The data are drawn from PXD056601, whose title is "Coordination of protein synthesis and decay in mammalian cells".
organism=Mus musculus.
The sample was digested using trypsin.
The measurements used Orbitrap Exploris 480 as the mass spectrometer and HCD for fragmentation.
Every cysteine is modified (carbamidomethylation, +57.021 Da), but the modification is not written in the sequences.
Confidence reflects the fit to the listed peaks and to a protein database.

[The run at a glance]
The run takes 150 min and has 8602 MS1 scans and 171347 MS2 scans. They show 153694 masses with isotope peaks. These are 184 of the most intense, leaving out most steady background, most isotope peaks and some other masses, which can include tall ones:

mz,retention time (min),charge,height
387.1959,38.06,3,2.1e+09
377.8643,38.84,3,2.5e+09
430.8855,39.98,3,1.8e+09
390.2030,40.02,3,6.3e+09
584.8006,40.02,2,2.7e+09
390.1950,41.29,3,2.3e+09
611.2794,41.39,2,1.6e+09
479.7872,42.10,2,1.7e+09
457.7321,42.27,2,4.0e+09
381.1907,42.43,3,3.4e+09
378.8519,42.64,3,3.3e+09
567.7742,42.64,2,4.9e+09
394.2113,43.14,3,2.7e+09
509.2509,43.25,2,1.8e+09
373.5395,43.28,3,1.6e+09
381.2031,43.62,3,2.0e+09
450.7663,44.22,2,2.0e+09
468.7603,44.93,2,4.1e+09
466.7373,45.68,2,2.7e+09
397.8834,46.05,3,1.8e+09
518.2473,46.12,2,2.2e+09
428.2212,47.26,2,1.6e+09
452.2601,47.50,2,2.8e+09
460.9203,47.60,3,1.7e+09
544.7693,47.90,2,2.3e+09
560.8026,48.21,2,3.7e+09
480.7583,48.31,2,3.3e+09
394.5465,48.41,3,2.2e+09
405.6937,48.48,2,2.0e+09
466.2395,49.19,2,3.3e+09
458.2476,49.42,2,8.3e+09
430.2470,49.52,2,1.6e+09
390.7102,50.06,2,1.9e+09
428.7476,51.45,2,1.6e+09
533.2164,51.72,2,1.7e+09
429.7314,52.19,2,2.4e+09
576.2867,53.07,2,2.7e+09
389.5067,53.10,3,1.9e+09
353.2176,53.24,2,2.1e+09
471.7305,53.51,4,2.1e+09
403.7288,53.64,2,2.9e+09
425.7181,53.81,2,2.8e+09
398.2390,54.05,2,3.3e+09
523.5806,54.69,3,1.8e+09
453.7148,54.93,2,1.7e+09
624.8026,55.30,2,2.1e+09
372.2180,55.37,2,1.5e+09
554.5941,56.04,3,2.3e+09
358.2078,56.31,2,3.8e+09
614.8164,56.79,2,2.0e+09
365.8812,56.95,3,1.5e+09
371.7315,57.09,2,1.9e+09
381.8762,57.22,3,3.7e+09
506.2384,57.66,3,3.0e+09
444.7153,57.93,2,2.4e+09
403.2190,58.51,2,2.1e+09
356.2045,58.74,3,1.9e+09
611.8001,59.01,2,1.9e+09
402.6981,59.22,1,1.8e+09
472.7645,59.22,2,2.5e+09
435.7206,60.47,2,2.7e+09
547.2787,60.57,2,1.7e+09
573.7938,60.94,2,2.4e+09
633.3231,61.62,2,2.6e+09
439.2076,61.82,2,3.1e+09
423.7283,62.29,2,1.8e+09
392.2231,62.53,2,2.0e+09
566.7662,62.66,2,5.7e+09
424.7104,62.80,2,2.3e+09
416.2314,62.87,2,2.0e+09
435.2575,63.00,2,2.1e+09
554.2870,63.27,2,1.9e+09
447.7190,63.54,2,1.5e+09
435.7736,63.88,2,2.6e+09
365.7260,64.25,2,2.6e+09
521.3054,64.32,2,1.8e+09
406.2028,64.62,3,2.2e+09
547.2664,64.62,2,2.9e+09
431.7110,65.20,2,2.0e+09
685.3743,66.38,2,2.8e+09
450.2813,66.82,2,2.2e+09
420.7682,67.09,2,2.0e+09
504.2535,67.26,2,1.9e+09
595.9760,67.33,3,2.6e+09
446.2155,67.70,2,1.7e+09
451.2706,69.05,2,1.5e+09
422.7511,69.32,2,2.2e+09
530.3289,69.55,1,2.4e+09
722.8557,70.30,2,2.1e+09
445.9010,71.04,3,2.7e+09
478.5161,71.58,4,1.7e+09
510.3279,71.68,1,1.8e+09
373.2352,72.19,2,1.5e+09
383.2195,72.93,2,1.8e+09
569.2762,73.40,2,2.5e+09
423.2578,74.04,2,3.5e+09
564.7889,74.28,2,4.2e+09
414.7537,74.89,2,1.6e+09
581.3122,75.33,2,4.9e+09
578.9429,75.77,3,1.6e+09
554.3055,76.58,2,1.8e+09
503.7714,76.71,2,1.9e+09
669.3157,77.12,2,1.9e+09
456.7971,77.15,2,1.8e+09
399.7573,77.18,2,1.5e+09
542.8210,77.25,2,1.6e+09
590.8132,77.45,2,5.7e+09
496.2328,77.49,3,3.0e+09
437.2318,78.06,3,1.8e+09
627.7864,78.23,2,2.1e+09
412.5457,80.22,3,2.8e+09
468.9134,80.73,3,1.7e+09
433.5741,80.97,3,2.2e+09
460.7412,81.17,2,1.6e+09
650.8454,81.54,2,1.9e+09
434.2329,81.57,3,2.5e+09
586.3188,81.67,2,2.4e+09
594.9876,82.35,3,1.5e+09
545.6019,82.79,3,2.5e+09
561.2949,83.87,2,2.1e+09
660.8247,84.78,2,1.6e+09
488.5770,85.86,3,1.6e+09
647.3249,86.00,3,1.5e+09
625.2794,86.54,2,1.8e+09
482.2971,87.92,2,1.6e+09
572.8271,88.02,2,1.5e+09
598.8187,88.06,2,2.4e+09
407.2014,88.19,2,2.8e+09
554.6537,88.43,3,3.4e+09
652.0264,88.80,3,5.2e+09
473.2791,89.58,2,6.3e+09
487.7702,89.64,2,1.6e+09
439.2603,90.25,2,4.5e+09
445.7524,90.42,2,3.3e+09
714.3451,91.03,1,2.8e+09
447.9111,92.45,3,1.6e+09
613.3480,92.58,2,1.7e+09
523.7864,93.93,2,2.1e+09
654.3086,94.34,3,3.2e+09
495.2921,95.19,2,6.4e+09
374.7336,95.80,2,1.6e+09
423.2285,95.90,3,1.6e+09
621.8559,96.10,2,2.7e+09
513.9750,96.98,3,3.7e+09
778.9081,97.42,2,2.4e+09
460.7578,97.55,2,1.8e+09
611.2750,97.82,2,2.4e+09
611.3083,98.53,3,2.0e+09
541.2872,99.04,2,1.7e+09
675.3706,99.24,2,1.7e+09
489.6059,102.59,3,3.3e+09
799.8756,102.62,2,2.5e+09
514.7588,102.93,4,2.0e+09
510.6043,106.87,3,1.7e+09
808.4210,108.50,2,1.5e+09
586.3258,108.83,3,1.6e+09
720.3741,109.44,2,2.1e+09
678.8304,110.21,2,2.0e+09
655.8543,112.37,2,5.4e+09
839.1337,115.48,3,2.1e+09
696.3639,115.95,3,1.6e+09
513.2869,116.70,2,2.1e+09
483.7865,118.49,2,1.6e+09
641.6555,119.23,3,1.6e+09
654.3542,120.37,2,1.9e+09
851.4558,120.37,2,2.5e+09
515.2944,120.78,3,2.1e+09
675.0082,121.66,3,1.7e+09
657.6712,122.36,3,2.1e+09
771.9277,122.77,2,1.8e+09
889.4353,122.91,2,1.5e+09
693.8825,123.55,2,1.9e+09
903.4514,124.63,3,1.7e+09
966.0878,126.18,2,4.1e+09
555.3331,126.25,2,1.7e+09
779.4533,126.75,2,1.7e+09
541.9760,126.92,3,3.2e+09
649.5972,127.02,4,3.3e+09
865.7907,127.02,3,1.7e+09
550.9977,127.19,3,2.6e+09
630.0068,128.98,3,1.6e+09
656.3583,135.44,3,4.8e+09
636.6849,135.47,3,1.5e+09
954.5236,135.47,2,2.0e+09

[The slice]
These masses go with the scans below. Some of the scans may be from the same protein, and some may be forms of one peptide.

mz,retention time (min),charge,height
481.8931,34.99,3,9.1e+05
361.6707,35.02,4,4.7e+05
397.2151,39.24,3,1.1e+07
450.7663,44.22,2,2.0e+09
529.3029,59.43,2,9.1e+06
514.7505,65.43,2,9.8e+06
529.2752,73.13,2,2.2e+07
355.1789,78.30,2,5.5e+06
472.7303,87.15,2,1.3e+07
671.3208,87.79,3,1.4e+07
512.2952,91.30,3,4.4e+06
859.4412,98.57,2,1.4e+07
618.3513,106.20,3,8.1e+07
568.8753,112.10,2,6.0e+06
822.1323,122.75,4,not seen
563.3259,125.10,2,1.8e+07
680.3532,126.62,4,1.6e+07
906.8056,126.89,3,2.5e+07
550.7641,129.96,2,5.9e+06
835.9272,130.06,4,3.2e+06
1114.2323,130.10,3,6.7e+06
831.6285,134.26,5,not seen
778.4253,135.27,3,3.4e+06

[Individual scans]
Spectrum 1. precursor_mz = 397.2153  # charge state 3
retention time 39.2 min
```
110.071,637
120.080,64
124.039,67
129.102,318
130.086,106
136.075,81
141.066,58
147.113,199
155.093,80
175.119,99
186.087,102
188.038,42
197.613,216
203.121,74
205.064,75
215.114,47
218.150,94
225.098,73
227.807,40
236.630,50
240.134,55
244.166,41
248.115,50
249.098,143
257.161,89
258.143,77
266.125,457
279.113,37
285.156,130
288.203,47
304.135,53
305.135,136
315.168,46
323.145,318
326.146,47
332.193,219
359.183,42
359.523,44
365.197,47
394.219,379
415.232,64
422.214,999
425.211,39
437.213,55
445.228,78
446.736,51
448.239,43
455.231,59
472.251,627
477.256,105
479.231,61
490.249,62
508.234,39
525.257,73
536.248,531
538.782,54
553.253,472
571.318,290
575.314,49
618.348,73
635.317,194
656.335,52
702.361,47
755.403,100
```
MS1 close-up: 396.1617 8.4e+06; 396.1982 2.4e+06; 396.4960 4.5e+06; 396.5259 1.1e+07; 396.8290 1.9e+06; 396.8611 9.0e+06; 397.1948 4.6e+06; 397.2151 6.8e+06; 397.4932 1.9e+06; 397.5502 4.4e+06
Plausible peptides: {"LPSHHGLTEAK": "99%"}
Source protein: Phosphatidylinositol-3,5-bisphosphate 3-phosphatase MTMR14 (Mtmr14, Q8VEL2)
Peak assignments: 110.071 immonium H | 129.102 y1-H2O | 147.113 y1 | 130.086 y1-NH3 | 755.403 y7 | 218.150 y2 | 618.348 y6 | 490.249 y9++ | 538.782 y10++ | 446.736 y8++ | 359.523 y10+++ | 448.239 y4

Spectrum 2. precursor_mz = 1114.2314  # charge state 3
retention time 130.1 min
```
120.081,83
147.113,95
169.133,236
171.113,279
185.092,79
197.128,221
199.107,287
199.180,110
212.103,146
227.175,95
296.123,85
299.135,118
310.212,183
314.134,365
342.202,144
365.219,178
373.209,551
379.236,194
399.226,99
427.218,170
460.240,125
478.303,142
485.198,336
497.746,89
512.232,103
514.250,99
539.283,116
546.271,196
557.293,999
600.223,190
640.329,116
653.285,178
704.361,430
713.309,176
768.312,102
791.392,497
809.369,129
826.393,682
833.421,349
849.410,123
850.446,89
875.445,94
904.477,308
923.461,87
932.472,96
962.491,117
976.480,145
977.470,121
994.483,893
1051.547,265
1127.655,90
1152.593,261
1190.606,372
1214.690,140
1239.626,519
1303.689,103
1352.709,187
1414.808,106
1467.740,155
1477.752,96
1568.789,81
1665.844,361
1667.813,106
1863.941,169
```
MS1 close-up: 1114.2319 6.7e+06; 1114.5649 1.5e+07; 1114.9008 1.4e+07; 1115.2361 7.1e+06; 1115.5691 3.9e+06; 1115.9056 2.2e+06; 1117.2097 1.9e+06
Plausible peptides: {"ILDPNSGEPAPVLSSPTPTDLSTFLSFPSPEK": "99%"}
Source protein: Ran GTPase-activating protein 1 (Rangap1, P46061)
Peak assignments: 557.293 y5 | 994.483 b10 | 826.393 b8 | 373.209 y3 | 1239.626 y11 | 791.392 y7 | 704.361 y6 | 1190.606 b12 | 314.134 internal-PTD | 1665.844 y15 | 833.421 y15++ | 485.198 internal-PNSGE | 904.477 y8 | 199.107 internal-PT | 171.113 internal-PT-CO | 1051.547 y9 | 1152.593 y10 | 169.133 internal-PV-CO | 197.128 internal-PV | 1352.709 y12 | 310.212 internal-PVL | 365.219 internal-PAPV | 427.218 internal-PTDL | 1863.941 y17 | 1467.740 y13 | 212.103 internal-PN | 976.480 b10-H2O | 342.202 b3 | 478.303 internal-PAPVL | 809.369 b8-NH3 | 460.240 y4 | 299.135 internal-PNS | 539.283 y5-H2O | 640.329 b6 | 199.180 a2 | 512.232 internal-PTPTD | 1303.689 b13 | 514.250 internal-PTDLS | 932.472 y17++ | 1477.752 b15 | 147.113 y1 | 227.175 b2 | 296.123 internal-PTD-H2O | 120.081 immonium F | 1568.789 y14 | 185.092 internal-SP

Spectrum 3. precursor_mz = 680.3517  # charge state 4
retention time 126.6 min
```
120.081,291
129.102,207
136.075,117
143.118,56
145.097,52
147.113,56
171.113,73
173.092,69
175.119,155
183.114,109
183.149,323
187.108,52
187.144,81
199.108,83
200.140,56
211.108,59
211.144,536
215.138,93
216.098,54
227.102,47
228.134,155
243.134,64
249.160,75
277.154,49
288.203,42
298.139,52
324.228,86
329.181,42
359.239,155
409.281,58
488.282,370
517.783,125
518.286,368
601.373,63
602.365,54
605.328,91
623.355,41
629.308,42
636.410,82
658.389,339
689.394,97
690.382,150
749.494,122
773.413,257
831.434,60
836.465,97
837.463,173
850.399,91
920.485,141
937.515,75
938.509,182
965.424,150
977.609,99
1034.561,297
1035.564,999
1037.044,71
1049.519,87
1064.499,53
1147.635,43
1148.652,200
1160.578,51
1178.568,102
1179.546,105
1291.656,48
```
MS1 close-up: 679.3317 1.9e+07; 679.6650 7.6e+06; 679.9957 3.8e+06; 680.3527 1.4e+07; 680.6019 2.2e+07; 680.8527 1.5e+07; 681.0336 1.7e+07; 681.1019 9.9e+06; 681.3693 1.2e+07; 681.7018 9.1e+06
Plausible peptides: {"LNTAEDAKDVIKEIEEFDGLEALR": "99%"}
Source protein: Ran GTPase-activating protein 1 (Rangap1, P46061)
Peak assignments: 488.282 y4 | 658.389 y6 | 120.081 immonium F | 773.413 y7 | 359.239 y3 | 175.119 y1 | 228.134 b2 | 920.485 y8 | 1178.568 y10 | 1049.519 y9 | 601.373 y5 | 831.434 y14++ | 211.108 b2-NH3 | 200.140 a2 | 1291.656 y11 | 288.203 y2 | 329.181 b3

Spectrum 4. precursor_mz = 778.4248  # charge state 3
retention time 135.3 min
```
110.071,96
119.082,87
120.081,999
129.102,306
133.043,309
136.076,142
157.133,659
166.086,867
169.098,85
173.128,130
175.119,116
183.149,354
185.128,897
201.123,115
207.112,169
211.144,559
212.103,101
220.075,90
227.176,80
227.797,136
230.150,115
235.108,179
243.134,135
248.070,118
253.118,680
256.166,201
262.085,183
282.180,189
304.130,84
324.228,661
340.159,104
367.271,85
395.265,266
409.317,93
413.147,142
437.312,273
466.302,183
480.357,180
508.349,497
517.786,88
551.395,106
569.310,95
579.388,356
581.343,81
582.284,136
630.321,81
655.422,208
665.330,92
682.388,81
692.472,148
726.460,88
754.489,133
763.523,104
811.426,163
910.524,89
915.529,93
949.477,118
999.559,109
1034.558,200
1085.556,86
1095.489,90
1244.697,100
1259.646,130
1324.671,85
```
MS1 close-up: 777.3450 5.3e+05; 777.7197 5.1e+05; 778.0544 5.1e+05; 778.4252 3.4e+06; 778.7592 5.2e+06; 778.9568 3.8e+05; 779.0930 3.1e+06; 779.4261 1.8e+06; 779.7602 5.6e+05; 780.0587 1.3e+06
Plausible peptides: {"ALAPLLLAFVTKPNGALETCSF": "99%"}
Source protein: Ran GTPase-activating protein 1 (Rangap1, P46061)
Peak assignments: 120.081 immonium F | 185.128 b2 | 166.086 y1 | 253.118 y2 | 324.228 internal-PLL | 157.133 a2 | 211.144 internal-PL | 508.349 internal-PLLLA | 579.388 b6 | 183.149 internal-PL-CO | 133.043 immonium C(cam) | 437.312 internal-PLLL | 395.265 internal-LAPL | 655.422 internal-PLLLAF | 256.166 b3 | 282.180 internal-LAP | 262.085 internal-TC | 466.302 b5 | 235.108 y2-H2O | 692.472 b7 | 413.147 y3 | 582.284 internal-PNGALE | 243.134 internal-LE | 173.128 internal-VT-CO | 248.070 internal-CS | 230.150 internal-TK | 201.123 internal-VT | 551.395 a6 | 340.159 internal-PNGA | 212.103 internal-PN | 220.075 internal-CS-CO | 1095.489 y10 | 910.524 b18++ | 169.098 internal-AP | 227.176 internal-LL

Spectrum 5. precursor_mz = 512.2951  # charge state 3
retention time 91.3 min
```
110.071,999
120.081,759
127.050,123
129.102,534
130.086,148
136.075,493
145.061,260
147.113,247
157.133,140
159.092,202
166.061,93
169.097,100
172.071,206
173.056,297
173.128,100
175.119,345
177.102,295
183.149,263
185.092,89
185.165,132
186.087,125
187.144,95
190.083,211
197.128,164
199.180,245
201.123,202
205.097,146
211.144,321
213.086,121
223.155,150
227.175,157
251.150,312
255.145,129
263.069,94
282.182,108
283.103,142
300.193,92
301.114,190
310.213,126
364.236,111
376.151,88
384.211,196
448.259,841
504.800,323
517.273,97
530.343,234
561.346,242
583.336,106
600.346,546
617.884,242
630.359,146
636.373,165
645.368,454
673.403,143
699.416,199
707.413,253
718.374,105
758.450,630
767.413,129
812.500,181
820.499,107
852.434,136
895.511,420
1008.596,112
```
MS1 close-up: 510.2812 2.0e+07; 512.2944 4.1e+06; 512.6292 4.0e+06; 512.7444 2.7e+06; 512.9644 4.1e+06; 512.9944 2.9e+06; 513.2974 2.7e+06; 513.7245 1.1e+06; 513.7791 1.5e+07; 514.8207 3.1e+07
Plausible peptides: {"DGQLLIHLDLNRK": "99%"}
Source protein: Putative helicase MOV-10 (Mov10, P23249)
Peak assignments: 110.071 immonium H | 448.259 y7++ | 758.450 y6 | 129.102 y1-H2O | 645.368 y5 | 895.511 y7 | 504.800 y8++ | 173.056 b2 | 145.061 a2 | 147.113 y1 | 561.346 y9++ | 617.884 y10++ | 530.343 y4 | 301.114 b3 | 130.086 y1-NH3 | 673.403 y11-NH3++ | 283.103 b3-H2O | 1008.596 y8 | 364.236 internal-LIH

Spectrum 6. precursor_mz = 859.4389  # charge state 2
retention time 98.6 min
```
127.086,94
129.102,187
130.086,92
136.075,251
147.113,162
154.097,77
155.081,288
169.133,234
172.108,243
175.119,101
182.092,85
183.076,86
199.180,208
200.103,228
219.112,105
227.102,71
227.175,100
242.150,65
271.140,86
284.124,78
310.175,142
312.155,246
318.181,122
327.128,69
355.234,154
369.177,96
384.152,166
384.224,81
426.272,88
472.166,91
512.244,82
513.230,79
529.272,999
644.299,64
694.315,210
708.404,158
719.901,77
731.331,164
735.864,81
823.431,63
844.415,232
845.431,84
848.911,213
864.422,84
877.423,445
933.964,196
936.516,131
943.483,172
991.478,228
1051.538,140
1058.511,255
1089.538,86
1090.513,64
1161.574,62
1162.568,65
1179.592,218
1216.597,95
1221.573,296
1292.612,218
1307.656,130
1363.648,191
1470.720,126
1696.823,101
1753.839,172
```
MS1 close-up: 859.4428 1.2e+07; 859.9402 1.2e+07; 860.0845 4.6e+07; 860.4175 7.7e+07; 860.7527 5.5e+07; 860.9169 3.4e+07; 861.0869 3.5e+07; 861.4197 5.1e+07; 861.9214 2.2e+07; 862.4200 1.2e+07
Plausible peptides: {"LIQAAYDVLSDPQER": "99%"}
Source protein: DnaJ homolog subfamily C member 21 (Dnajc21, E9Q8D0)
Peak assignments: 529.272 y4 | 1221.573 y10 | 1058.511 y9 | 136.075 immonium Y | 844.415 y7 | 1292.612 y11 | 199.180 a2 | 1363.648 y12 | 943.483 y8 | 731.331 y6 | 355.234 b3 | 175.119 y1 | 227.175 b2 | 426.272 b4 | 271.140 internal-QAA | 512.244 y4-NH3 | 384.224 internal-IQAA | 644.299 y5

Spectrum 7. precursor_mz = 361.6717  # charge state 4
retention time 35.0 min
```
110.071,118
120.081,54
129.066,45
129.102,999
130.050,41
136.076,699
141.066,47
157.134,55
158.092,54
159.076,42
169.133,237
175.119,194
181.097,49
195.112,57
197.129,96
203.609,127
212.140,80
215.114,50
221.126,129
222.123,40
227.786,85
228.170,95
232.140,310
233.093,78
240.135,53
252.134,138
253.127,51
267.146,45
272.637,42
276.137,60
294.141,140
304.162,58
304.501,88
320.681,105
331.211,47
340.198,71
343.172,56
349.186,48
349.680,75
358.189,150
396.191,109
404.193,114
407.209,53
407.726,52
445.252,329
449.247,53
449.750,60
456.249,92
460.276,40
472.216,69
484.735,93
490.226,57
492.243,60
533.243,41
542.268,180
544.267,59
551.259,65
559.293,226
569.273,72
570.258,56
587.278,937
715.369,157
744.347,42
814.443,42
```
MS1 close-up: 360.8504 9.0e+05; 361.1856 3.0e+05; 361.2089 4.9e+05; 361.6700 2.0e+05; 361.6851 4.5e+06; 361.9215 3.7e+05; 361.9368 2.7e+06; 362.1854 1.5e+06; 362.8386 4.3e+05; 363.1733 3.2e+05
Plausible peptides: {"EGAGEQKAEHMTR": "90%"}
Source protein: Interleukin enhancer-binding factor 3 (Ilf3, Q9Z1X4)
Peak assignments: 175.119 y1 | 110.071 immonium H | 396.191 y10+++ | 492.243 y8-NH3++ | 544.267 y4 | 158.092 y1-NH3 | 407.209 y3 | 744.347 y6 | 159.076 a2 | 272.637 y4++
Probably co-isolated: M[+15.9949]KQEPVKPEEGR, charge 4, m/z 361.69; its peaks: 232.140 y2 | 276.137 b2 | 490.226 y4 | 533.243 b4 | 587.278 y5 | 814.443 y7

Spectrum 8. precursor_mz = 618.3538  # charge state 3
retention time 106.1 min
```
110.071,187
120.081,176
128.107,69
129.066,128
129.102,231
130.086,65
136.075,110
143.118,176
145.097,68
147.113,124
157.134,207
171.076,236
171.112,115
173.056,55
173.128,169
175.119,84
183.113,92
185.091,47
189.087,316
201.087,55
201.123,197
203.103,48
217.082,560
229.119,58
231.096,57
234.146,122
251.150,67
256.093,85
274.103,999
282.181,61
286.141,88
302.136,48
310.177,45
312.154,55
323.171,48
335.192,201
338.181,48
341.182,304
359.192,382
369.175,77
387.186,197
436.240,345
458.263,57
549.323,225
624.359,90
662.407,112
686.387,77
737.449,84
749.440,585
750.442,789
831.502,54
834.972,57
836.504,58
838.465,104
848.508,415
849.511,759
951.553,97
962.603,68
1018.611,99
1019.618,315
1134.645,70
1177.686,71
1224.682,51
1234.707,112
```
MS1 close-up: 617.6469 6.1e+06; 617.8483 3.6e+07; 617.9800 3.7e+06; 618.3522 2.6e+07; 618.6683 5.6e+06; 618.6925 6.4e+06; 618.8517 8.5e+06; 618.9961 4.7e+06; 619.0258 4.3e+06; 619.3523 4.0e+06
Plausible peptides: {"AIPSLHGPLMVLNHVVR": "90%"}
Source protein: Ran GTPase-activating protein 1 (Rangap1, P46061)
Peak assignments: 157.134 a2 | 110.071 immonium H | 1234.707 y11 | 624.359 y5 | 175.119 y1 | 737.449 y6 | 686.387 y12++ | 1177.686 y10 | 282.181 b3 | 836.504 y7 | 834.972 y15++ | 310.177 b6++
Probably co-isolated: TDGLVSLLTTSK, charge 2, m/z 617.85; its peaks: 147.113 y1 | 217.082 b2 | 234.146 y2 | 274.103 b3 | 335.192 y3 | 387.186 b4 | 436.240 y4 | 549.323 y5 | 662.407 y6 | 749.440 y7 | 848.508 y8 | 1018.611 y10

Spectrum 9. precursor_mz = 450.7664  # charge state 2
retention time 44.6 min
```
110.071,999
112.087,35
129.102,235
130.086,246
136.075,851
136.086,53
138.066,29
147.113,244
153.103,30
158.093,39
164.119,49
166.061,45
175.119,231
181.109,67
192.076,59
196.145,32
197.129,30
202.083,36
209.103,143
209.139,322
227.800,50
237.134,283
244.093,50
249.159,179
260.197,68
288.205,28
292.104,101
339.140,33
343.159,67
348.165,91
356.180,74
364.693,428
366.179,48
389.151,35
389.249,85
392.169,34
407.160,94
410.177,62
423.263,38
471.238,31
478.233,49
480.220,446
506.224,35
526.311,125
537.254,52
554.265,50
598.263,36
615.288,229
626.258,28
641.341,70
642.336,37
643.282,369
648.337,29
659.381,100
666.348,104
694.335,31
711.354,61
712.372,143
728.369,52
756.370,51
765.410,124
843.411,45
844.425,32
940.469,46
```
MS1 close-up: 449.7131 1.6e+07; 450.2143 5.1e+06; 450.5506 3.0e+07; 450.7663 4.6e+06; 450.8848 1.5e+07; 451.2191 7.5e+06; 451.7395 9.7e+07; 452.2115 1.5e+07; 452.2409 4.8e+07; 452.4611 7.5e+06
Plausible peptides: no peptide assigned
Some peaks fit a peptide that may have been co-isolated: AHSNPMADHTLR, charge 3, m/z 450.55; its peaks: 175.119 y1 | 209.103 b2 | 288.205 y2 | 389.249 y3 | 410.177 b4 | 526.311 y4 | 641.341 y5 | 712.372 y6 | 843.411 y7 | 940.469 y8

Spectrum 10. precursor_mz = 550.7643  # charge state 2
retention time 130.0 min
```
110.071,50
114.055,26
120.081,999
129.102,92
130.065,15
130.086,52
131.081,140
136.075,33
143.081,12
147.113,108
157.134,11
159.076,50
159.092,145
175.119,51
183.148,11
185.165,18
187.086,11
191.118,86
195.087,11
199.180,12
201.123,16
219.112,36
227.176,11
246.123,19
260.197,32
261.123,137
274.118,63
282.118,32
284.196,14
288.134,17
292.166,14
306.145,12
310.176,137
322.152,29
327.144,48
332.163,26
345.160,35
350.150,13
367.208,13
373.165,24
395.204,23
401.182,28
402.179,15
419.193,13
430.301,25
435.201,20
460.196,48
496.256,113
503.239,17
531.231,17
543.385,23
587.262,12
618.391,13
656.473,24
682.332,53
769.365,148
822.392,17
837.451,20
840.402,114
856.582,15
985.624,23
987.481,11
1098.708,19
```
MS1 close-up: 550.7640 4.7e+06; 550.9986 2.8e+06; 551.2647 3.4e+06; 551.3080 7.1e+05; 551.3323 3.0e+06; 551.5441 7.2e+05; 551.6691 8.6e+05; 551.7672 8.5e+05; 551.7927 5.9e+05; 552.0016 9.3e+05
Plausible peptides: {"[+42.0106]-AFASWWYK": "99%"}
Source protein: Isoform 6 of Calpastatin (Cast, P51125-6)
Peak assignments: 120.081 immonium F | 769.365 y5 | 159.092 immonium W | 310.176 y2 | 261.123 b2 | 840.402 y6 | 496.256 y3 | 147.113 y1 | 129.102 y1-H2O | 191.118 internal-FA-CO | 274.118 internal-SW | 682.332 y4 | 130.086 y1-NH3 | 460.196 internal-SWW | 219.112 internal-FA | 136.075 immonium Y | 322.152 internal-WY-CO | 401.182 b4-H2O | 114.055 b1 | 332.163 b3 | 373.165 internal-WW | 246.123 internal-SW-CO | 288.134 internal-FAS-H2O | 822.392 y6-H2O | 531.231 internal-ASWW | 292.166 y2-H2O | 350.150 internal-WY | 419.193 b4 | 306.145 internal-FAS | 587.262 b5-H2O | 987.481 y7
Probably co-isolated: SALSGHLETVILGLLK, charge 3, m/z 551.00; its peaks: 159.076 b2 | 260.197 y2 | 430.301 y4 | 543.385 y5 | 656.473 y6 | 856.582 y8 | 985.624 y9 | 1098.708 y10

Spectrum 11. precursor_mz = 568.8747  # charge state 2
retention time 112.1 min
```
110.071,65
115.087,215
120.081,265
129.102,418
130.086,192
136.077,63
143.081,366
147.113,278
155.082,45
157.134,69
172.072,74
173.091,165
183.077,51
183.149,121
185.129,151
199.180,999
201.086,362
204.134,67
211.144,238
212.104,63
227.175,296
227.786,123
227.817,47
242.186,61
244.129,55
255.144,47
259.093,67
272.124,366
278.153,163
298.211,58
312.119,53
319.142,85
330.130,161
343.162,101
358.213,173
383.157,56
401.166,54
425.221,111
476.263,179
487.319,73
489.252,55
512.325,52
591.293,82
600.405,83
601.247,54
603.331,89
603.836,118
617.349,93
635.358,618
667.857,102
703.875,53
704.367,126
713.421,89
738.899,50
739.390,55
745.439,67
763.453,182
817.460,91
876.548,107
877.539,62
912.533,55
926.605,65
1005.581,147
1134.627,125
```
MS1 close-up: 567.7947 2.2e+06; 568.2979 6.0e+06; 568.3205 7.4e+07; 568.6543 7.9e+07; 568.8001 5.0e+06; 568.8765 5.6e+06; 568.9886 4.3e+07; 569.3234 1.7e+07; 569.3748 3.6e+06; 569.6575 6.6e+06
Plausible peptides: {"LPNVLIVQLK": "85%"}
Source protein: Ubiquitin carboxyl-terminal hydrolase 19 (Usp19, Q3UJD6)
Peak assignments: 129.102 y1-H2O | 147.113 y1 | 211.144 b2 | 130.086 y1-NH3 | 183.149 a2 | 600.405 y5 | 487.319 y4 | 926.605 y8 | 877.539 b8 | 242.186 y2-H2O | 512.325 y9++
Probably co-isolated: LLAAEAEELKPLFMK, charge 3, m/z 568.32; its peaks: 227.175 b2 | 278.153 y2 | 298.211 b3 | 425.221 y3 | 635.358 y5 | 763.453 y6 | 1005.581 y8

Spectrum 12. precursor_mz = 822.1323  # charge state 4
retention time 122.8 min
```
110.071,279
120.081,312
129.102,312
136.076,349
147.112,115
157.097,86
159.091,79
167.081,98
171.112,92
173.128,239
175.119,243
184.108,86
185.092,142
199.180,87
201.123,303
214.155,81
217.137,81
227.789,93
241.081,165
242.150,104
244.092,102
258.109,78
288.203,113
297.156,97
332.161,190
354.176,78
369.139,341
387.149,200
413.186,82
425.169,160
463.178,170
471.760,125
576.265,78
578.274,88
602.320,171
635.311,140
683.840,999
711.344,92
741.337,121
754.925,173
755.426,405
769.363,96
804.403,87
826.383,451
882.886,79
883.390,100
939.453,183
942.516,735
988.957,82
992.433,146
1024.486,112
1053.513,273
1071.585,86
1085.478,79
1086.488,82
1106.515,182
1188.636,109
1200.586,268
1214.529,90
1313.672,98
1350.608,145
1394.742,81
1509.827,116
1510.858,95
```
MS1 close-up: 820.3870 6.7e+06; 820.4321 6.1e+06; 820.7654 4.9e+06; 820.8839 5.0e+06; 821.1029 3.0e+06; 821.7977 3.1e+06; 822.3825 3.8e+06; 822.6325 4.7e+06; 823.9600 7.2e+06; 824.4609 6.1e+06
Plausible peptides: {"EEQLPSYDLYAVINHYGGMIGGHYTACAR": "90%"}
Source protein: Ubiquitin carboxyl-terminal hydrolase 19 (Usp19, Q3UJD6)
Peak assignments: 136.076 immonium Y | 369.139 b3-H2O | 110.071 immonium H | 175.119 y1 | 387.149 b3 | 241.081 b2-H2O | 992.433 y9 | 1350.608 y13 | 741.337 y6 | 1024.486 y19++ | 883.390 y16++ iso1 | 578.274 y5 | 988.957 y18++ | 882.886 y16++ | 576.265 internal-PSYDL

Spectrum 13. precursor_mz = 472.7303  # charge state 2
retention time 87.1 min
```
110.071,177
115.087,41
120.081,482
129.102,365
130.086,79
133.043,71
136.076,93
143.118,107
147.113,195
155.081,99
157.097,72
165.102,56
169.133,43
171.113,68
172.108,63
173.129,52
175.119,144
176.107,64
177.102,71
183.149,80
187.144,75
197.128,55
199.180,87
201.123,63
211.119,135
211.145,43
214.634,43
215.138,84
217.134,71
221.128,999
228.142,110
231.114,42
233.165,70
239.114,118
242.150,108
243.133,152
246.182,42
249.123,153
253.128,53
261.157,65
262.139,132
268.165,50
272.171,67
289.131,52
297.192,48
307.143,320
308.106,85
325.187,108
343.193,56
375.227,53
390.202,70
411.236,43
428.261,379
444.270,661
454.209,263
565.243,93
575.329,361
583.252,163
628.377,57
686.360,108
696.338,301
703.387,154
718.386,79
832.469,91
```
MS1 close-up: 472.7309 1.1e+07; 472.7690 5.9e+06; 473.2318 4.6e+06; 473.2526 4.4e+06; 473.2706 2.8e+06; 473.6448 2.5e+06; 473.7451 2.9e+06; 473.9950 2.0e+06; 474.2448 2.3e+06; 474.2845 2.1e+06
Plausible peptides: {"TFLEFCK": "99%"}
Source protein: Putative helicase MOV-10 (Mov10, P23249)
Peak assignments: 221.128 a2 | 120.081 immonium F | 129.102 y1-H2O | 307.143 y2 | 696.338 y5 | 454.209 y3 | 147.113 y1 | 583.252 y4 | 249.123 b2 | 565.243 y4-H2O | 130.086 y1-NH3 | 133.043 immonium C(cam) | 390.202 internal-FLE | 289.131 y2-H2O | 231.114 b2-H2O

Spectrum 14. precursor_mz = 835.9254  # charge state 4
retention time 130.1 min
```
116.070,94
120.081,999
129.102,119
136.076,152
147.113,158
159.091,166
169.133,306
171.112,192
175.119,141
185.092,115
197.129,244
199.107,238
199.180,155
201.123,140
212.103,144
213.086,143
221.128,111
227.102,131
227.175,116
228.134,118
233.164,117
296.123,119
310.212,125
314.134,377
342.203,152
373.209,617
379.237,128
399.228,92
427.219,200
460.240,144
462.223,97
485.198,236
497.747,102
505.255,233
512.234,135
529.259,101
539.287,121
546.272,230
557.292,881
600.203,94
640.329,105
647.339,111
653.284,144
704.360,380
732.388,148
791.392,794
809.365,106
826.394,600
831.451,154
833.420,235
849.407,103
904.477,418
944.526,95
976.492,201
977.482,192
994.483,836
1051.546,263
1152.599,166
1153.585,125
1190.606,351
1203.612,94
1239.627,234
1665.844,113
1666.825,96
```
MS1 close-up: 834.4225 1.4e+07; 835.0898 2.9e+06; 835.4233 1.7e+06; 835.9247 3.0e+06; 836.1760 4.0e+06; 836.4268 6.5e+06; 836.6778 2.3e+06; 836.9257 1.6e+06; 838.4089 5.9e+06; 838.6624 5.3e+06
Same neutral mass as scan 2, in a different charge state and at about the same time. The peaks in common include that scan's y6, y7, y8, y9, y10, y11, y15 and y15++.
Plausible peptides: {"ILDPNSGEPAPVLSSPTPTDLSTFLSFPSPEK": "99%"}
Source protein: Ran GTPase-activating protein 1 (Rangap1, P46061)
Peak assignments: 120.081 immonium F | 557.292 y5 | 994.483 b10 | 791.392 y7 | 373.209 y3 | 826.394 b8 | 904.477 y8 | 704.360 y6 | 314.134 internal-PTD | 1190.606 b12 | 169.133 internal-PV-CO | 1051.546 y9 | 197.129 internal-PV | 199.107 internal-PT | 485.198 internal-PNSGE | 833.420 y15++ | 1239.627 y11 | 427.219 internal-PTDL | 171.112 internal-PT-CO | 1152.599 y10 | 147.113 y1 | 199.180 a2 | 342.203 b3 | 460.240 y4 | 212.103 internal-PN | 213.086 internal-DP | 201.123 internal-LS | 512.234 internal-PTPTD | 227.102 internal-EP | 310.212 internal-PVL | 539.287 y5-H2O | 129.102 y1-H2O | 296.123 internal-PTD-H2O | 227.175 b2 | 185.092 internal-SP | 1665.844 y15 | 809.365 b8-NH3 | 640.329 b6

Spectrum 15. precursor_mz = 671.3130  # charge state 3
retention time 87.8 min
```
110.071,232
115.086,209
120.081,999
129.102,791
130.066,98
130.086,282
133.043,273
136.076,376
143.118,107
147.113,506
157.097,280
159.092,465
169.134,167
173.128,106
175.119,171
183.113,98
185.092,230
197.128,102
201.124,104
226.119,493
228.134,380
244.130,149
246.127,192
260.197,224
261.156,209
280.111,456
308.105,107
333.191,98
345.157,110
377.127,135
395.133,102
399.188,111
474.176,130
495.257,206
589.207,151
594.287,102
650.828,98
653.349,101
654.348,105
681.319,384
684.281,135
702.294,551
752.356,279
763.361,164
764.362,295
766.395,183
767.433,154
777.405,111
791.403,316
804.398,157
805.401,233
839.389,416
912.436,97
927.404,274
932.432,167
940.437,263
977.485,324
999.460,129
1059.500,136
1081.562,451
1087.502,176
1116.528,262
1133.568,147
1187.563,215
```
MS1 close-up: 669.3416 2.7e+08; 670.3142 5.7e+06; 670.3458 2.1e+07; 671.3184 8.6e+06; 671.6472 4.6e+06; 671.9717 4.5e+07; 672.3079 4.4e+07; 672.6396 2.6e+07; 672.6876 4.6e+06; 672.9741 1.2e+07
Plausible peptides: {"CFSVSMLAGPNDRSDVEK": "90%"}
Source protein: Ubiquitin recognition factor in ER-associated degradation protein 1 (Ufd1, P70362)
Peak assignments: 120.081 immonium F | 129.102 y1-H2O | 147.113 y1 | 226.119 internal-AGP | 280.111 a2 | 130.086 y1-NH3 | 133.043 a1 | 1116.528 y10 | 1187.563 y11 | 1059.500 y9 | 377.127 b3-H2O | 308.105 b2 | 395.133 b3 | 594.287 y11++ | 130.066 y2-NH3++ | 650.828 y12++
Probably co-isolated: DKDDDLPQFTSAGESFNK, charge 3, m/z 671.97; its peaks: 244.130 b2 | 261.156 y2 | 495.257 y4 | 589.207 b5 | 681.319 y6 | 702.294 b6 | 752.356 y7 | 839.389 y8 | 927.404 b8 | 940.437 y9 | 1087.502 y10

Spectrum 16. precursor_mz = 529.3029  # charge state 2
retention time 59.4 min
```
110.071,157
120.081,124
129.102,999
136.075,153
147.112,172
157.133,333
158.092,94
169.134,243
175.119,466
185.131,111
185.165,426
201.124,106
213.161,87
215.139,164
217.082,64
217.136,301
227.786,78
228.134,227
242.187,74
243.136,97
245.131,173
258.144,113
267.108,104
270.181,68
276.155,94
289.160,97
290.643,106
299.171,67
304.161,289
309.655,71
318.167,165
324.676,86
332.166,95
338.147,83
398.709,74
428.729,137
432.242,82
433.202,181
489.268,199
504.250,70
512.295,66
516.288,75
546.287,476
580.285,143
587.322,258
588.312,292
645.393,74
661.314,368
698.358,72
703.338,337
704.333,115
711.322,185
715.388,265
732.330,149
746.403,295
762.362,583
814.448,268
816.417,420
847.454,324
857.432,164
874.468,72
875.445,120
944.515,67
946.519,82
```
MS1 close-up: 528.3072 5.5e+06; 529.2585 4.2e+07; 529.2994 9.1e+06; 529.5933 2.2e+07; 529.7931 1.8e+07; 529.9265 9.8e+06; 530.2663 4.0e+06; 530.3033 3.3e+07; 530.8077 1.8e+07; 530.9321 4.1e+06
Plausible peptides: unidentified
Some peaks fit a peptide that may have been co-isolated: NKHEAMITDLEER, charge 3, m/z 529.26; its peaks: 175.119 y1 | 304.161 y2 | 433.202 y3 | 546.287 y4 | 580.285 b5 | 661.314 y5 | 711.322 b6 | 762.362 y6 | 875.445 y7

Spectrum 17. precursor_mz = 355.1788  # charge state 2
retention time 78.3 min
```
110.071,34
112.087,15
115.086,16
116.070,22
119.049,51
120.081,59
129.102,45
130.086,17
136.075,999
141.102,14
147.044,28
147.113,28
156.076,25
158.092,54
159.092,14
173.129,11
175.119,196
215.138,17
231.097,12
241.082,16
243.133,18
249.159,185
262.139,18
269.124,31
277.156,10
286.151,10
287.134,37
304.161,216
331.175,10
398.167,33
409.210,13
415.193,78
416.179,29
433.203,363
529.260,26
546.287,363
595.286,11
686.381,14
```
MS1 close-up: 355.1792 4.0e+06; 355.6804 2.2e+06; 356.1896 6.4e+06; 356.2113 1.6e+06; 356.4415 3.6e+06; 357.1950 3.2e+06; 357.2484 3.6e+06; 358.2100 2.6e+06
Plausible peptides: no confident match

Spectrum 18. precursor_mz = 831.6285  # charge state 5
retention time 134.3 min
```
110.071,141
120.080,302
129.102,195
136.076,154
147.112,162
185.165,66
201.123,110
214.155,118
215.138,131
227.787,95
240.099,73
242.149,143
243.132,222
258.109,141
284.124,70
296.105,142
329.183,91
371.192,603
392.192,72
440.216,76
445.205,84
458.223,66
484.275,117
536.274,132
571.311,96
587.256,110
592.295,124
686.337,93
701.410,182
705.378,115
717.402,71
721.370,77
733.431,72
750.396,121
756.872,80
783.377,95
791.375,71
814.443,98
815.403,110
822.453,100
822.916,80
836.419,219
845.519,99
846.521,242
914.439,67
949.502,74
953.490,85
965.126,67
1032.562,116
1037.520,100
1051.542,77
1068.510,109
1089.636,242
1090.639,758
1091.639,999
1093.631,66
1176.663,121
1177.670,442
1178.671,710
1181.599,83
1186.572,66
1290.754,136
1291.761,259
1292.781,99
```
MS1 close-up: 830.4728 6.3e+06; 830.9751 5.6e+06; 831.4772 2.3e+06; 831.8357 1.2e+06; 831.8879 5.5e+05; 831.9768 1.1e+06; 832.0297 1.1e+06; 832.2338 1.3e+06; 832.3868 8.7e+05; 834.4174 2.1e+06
Plausible peptides: {"LKAIVASKASQFTGYAQHDAQEFM[+15.9949]AFLLDGLHEDLNR isolated at M+3": "55%"}
Source protein: Ubiquitin carboxyl-terminal hydrolase 19 (Usp19, Q3UJD6), if the peptide is right
Peak assignments: 120.080 immonium F | 136.076 immonium Y | 110.071 immonium H | 1068.510 y9 | 783.377 y6 | 953.490 y8 | 1181.599 y10 | 721.370 y12++ | 440.216 y7-NH3++ | 392.192 y6++

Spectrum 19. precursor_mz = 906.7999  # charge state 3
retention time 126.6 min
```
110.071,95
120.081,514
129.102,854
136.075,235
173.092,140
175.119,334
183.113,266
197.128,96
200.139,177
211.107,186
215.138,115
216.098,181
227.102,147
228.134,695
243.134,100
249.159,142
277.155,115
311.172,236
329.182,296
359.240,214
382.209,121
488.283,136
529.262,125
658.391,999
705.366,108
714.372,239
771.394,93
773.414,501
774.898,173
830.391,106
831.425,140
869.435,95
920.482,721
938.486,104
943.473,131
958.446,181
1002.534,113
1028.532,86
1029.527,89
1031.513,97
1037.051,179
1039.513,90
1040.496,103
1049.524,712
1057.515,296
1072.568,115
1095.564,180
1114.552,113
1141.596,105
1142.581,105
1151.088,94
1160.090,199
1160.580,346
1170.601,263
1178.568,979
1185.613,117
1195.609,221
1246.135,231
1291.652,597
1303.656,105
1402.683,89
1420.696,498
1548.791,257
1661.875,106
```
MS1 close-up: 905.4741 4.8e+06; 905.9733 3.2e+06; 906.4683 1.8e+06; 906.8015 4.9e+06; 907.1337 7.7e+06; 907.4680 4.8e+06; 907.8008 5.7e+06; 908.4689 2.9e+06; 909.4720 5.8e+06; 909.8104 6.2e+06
Same neutral mass as scan 3, at another charge and at about the same time. Shared peaks include that scan's y3, y4, y6, y7, y8, y9, y10 and y11.
Plausible peptides: {"LNTAEDAKDVIKEIEEFDGLEALR": "99%"}
Source protein: Ran GTPase-activating protein 1 (Rangap1, P46061)
Peak assignments: 658.391 y6 | 1178.568 y10 | 920.482 y8 | 1049.524 y9 | 228.134 b2 | 1291.652 y11 | 120.081 immonium F | 773.414 y7 | 1420.696 y12 | 175.119 y1 | 329.182 b3 | 1057.515 b10 | 1170.601 b11 | 1548.791 y13 | 714.372 b13++ | 311.172 b3-H2O | 1246.135 y22++ | 1195.609 y21++ | 359.240 y3 | 1160.090 y20++ | 211.107 b2-NH3 | 958.446 b9 | 216.098 internal-NT | 1095.564 y19++ | 200.139 a2 | 774.898 y13++ | 173.092 internal-TA | 488.283 y4 | 529.262 b5 | 382.209 b4-H2O | 215.138 internal-EI-CO | 1002.534 y17++ | 705.366 b13-H2O++ | 1661.875 y14 | 938.486 y16++ | 1040.496 b10-NH3 | 243.134 internal-EI | 1031.513 y9-H2O | 1151.088 y20-H2O++ | 1039.513 b10-H2O | 1402.683 y12-H2O | 1029.527 a10

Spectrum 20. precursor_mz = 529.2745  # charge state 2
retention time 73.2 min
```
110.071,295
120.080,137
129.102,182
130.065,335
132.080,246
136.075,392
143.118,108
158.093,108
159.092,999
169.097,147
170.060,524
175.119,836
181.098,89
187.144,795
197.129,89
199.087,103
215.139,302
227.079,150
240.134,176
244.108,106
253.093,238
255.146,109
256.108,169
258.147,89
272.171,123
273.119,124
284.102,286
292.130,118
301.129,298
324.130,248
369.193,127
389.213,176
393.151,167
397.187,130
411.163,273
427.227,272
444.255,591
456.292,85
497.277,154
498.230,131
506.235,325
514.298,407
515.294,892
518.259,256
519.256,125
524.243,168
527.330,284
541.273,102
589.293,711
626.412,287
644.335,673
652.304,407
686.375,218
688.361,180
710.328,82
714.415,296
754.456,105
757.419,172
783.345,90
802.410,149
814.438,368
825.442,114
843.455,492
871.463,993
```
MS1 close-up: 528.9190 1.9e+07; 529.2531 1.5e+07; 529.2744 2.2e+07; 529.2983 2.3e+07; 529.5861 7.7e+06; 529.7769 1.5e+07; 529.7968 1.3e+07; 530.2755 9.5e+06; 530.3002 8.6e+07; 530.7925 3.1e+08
Plausible peptides: {"WGGLEAPATR": "99%"}
Source protein: Ubiquitin carboxyl-terminal hydrolase 19 (Usp19, Q3UJD6)
Peak assignments: 159.092 immonium W | 871.463 y9 | 515.294 y5 | 175.119 y1 | 644.335 y6 | 444.255 y4 | 814.438 y8 | 301.129 b3 | 427.227 y4-NH3 | 240.134 internal-APA | 757.419 y7 | 497.277 y5-H2O | 158.093 y1-NH3 | 244.108 b2 | 258.147 y5++
Probably co-isolated: DHASIQMNVAEVDR, charge 3, m/z 528.92; its peaks: 253.093 b2 | 324.130 b3 | 389.213 y3 | 411.163 b4 | 518.259 y4 | 524.243 b5 | 589.293 y5 | 652.304 b6 | 688.361 y6 | 783.345 b7

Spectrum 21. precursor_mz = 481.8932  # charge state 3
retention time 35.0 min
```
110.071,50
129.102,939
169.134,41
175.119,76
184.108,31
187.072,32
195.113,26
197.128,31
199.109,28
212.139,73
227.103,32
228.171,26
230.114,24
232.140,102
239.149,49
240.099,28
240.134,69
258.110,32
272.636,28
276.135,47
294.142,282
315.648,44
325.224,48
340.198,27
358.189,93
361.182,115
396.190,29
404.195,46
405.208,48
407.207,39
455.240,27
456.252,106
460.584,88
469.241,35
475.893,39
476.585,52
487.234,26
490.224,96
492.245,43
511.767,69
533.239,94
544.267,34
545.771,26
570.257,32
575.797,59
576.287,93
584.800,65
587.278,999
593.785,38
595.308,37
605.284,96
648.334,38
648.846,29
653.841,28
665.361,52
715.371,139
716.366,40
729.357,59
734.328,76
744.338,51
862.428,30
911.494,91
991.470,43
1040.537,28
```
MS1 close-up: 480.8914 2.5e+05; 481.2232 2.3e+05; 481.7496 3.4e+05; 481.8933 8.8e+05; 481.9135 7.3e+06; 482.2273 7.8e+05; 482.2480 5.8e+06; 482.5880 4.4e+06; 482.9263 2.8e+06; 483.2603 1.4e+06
The same neutral mass as scan 7, at another charge and at about the same time. Recurring here: that scan's y1, y3, y4, y4++, y6 and y10+++.
Plausible peptides: {"EGAGEQKAEHMTR": "90%"}
Source protein: Interleukin enhancer-binding factor 3 (Ilf3, Q9Z1X4)
Peak assignments: 175.119 y1 | 744.338 y6 | 110.071 immonium H | 492.245 y8-NH3++ | 475.893 precursor-H2O+++ | 407.207 y3 | 593.785 y10++ | 544.267 y4 | 187.072 b2 | 258.110 b3 | 396.190 y10+++ | 240.099 b3-H2O | 272.636 y4++ | 230.114 a3
Probably co-isolated: M[+15.9949]KQEPVKPEEGR, charge 3, m/z 481.91; its peaks: 232.140 y2 | 361.182 y3 | 404.195 b3 | 490.224 y4 | 533.239 b4 | 587.278 y5 | 715.371 y6 | 729.357 b6 | 911.494 y8 | 1040.537 y9

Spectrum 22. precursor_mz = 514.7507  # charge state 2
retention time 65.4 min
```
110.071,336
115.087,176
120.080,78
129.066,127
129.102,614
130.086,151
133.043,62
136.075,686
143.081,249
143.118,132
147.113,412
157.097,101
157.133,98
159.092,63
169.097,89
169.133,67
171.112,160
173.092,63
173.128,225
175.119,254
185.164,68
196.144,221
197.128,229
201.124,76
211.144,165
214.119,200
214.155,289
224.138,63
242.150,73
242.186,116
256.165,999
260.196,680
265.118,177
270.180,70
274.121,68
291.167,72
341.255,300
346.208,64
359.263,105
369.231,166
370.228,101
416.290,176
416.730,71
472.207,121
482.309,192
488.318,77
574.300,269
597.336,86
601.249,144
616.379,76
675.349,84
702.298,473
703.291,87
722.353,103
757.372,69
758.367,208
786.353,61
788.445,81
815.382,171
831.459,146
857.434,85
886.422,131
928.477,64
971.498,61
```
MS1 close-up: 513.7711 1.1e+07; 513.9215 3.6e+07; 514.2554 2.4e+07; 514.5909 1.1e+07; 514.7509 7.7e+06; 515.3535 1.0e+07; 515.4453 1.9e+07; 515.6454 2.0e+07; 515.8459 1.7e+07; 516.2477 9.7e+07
Plausible peptides: {"AAALTECHR": "99%"}
Source protein: Ran GTPase-activating protein 1 (Rangap1, P46061)
Peak assignments: 702.298 y5 | 110.071 immonium H | 175.119 y1 | 143.081 b2 | 214.119 b3 | 115.087 a2 | 815.382 y6 | 601.249 y4 | 886.422 y7 | 472.207 y3 | 133.043 immonium C(cam)

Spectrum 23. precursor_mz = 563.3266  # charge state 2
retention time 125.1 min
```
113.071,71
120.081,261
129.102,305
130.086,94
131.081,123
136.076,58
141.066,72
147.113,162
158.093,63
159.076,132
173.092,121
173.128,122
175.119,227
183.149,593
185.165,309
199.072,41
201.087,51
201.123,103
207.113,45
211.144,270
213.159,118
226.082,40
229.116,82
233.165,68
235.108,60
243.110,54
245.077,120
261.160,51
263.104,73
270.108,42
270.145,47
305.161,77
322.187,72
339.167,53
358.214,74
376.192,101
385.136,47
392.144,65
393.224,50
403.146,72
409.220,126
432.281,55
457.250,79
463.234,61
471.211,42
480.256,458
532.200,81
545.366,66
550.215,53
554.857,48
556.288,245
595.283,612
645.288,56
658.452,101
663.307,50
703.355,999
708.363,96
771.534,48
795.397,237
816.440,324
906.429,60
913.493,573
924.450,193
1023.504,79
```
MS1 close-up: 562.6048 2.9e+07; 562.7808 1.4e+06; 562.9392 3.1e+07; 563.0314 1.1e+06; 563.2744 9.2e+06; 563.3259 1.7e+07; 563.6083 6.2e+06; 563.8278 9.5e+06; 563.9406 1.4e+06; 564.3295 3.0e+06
Plausible peptides: {"VLPIFYFAR": "98%"}
Source protein: Ubiquitin carboxyl-terminal hydrolase 19 (Usp19, Q3UJD6)
Peak assignments: 703.355 y5 | 913.493 y7 | 816.440 y6 | 185.165 a2 | 120.081 immonium F | 556.288 y4 | 175.119 y1 | 213.159 b2 | 457.250 y7++ | 358.214 internal-PIF | 158.093 y1-NH3 | 136.076 immonium Y | 393.224 y3

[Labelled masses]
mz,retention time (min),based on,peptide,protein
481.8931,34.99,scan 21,EGAGEQKAEHMTR,Ilf3
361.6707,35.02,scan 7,EGAGEQKAEHMTR,Ilf3
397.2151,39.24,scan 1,LPSHHGLTEAK,Mtmr14
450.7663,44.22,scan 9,unknown,-
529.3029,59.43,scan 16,unknown,-
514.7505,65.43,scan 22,AAALTECHR,Rangap1
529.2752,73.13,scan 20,WGGLEAPATR,Usp19
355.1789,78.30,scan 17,unknown,-
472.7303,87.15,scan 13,TFLEFCK,Mov10
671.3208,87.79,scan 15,CFSVSMLAGPNDRSDVEK,Ufd1
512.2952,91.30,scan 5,DGQLLIHLDLNRK,Mov10
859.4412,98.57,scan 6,LIQAAYDVLSDPQER,Dnajc21
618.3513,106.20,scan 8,AIPSLHGPLMVLNHVVR,Rangap1
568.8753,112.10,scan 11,LPNVLIVQLK,Usp19
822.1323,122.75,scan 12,EEQLPSYDLYAVINHYGGMIGGHYTACAR,Usp19
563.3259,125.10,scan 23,VLPIFYFAR,Usp19
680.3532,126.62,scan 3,LNTAEDAKDVIKEIEEFDGLEALR,Rangap1
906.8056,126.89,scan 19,LNTAEDAKDVIKEIEEFDGLEALR,Rangap1
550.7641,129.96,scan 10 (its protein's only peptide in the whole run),[+42.0106]-AFASWWYK,Cast (rests on one peptide)
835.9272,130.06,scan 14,ILDPNSGEPAPVLSSPTPTDLSTFLSFPSPEK,Rangap1
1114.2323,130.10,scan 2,ILDPNSGEPAPVLSSPTPTDLSTFLSFPSPEK,Rangap1
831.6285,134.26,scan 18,LKAIVASKASQFTGYAQHDAQEFM[+15.9949]AFLLDGLHEDLNR isolated at M+3 (uncertain),"Usp19, if the peptide is right"
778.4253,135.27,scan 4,ALAPLLLAFVTKPNGALETCSF,Rangap1

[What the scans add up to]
- Scans 2, 3, 4, 8, 14, 19 and 22: 5 peptides of Ran GTPase-activating protein 1 (Rangap1, P46061). These scans cover residues 32-55, 163-171, 416-447, 533-549 and 556-577 of its 589 residues.
- Scans 5 and 13: 2 peptides of Putative helicase MOV-10 (Mov10, P23249). These scans cover residues 136-148 and 934-940 of its 1004 residues.
- Scans 11, 12, 20 and 23: 4 peptides of Ubiquitin carboxyl-terminal hydrolase 19 (Usp19, Q3UJD6). These scans cover residues 420-429, 724-732, 1141-1150 and 1185-1213 of its 1360 residues. Scan 18 may belong here too.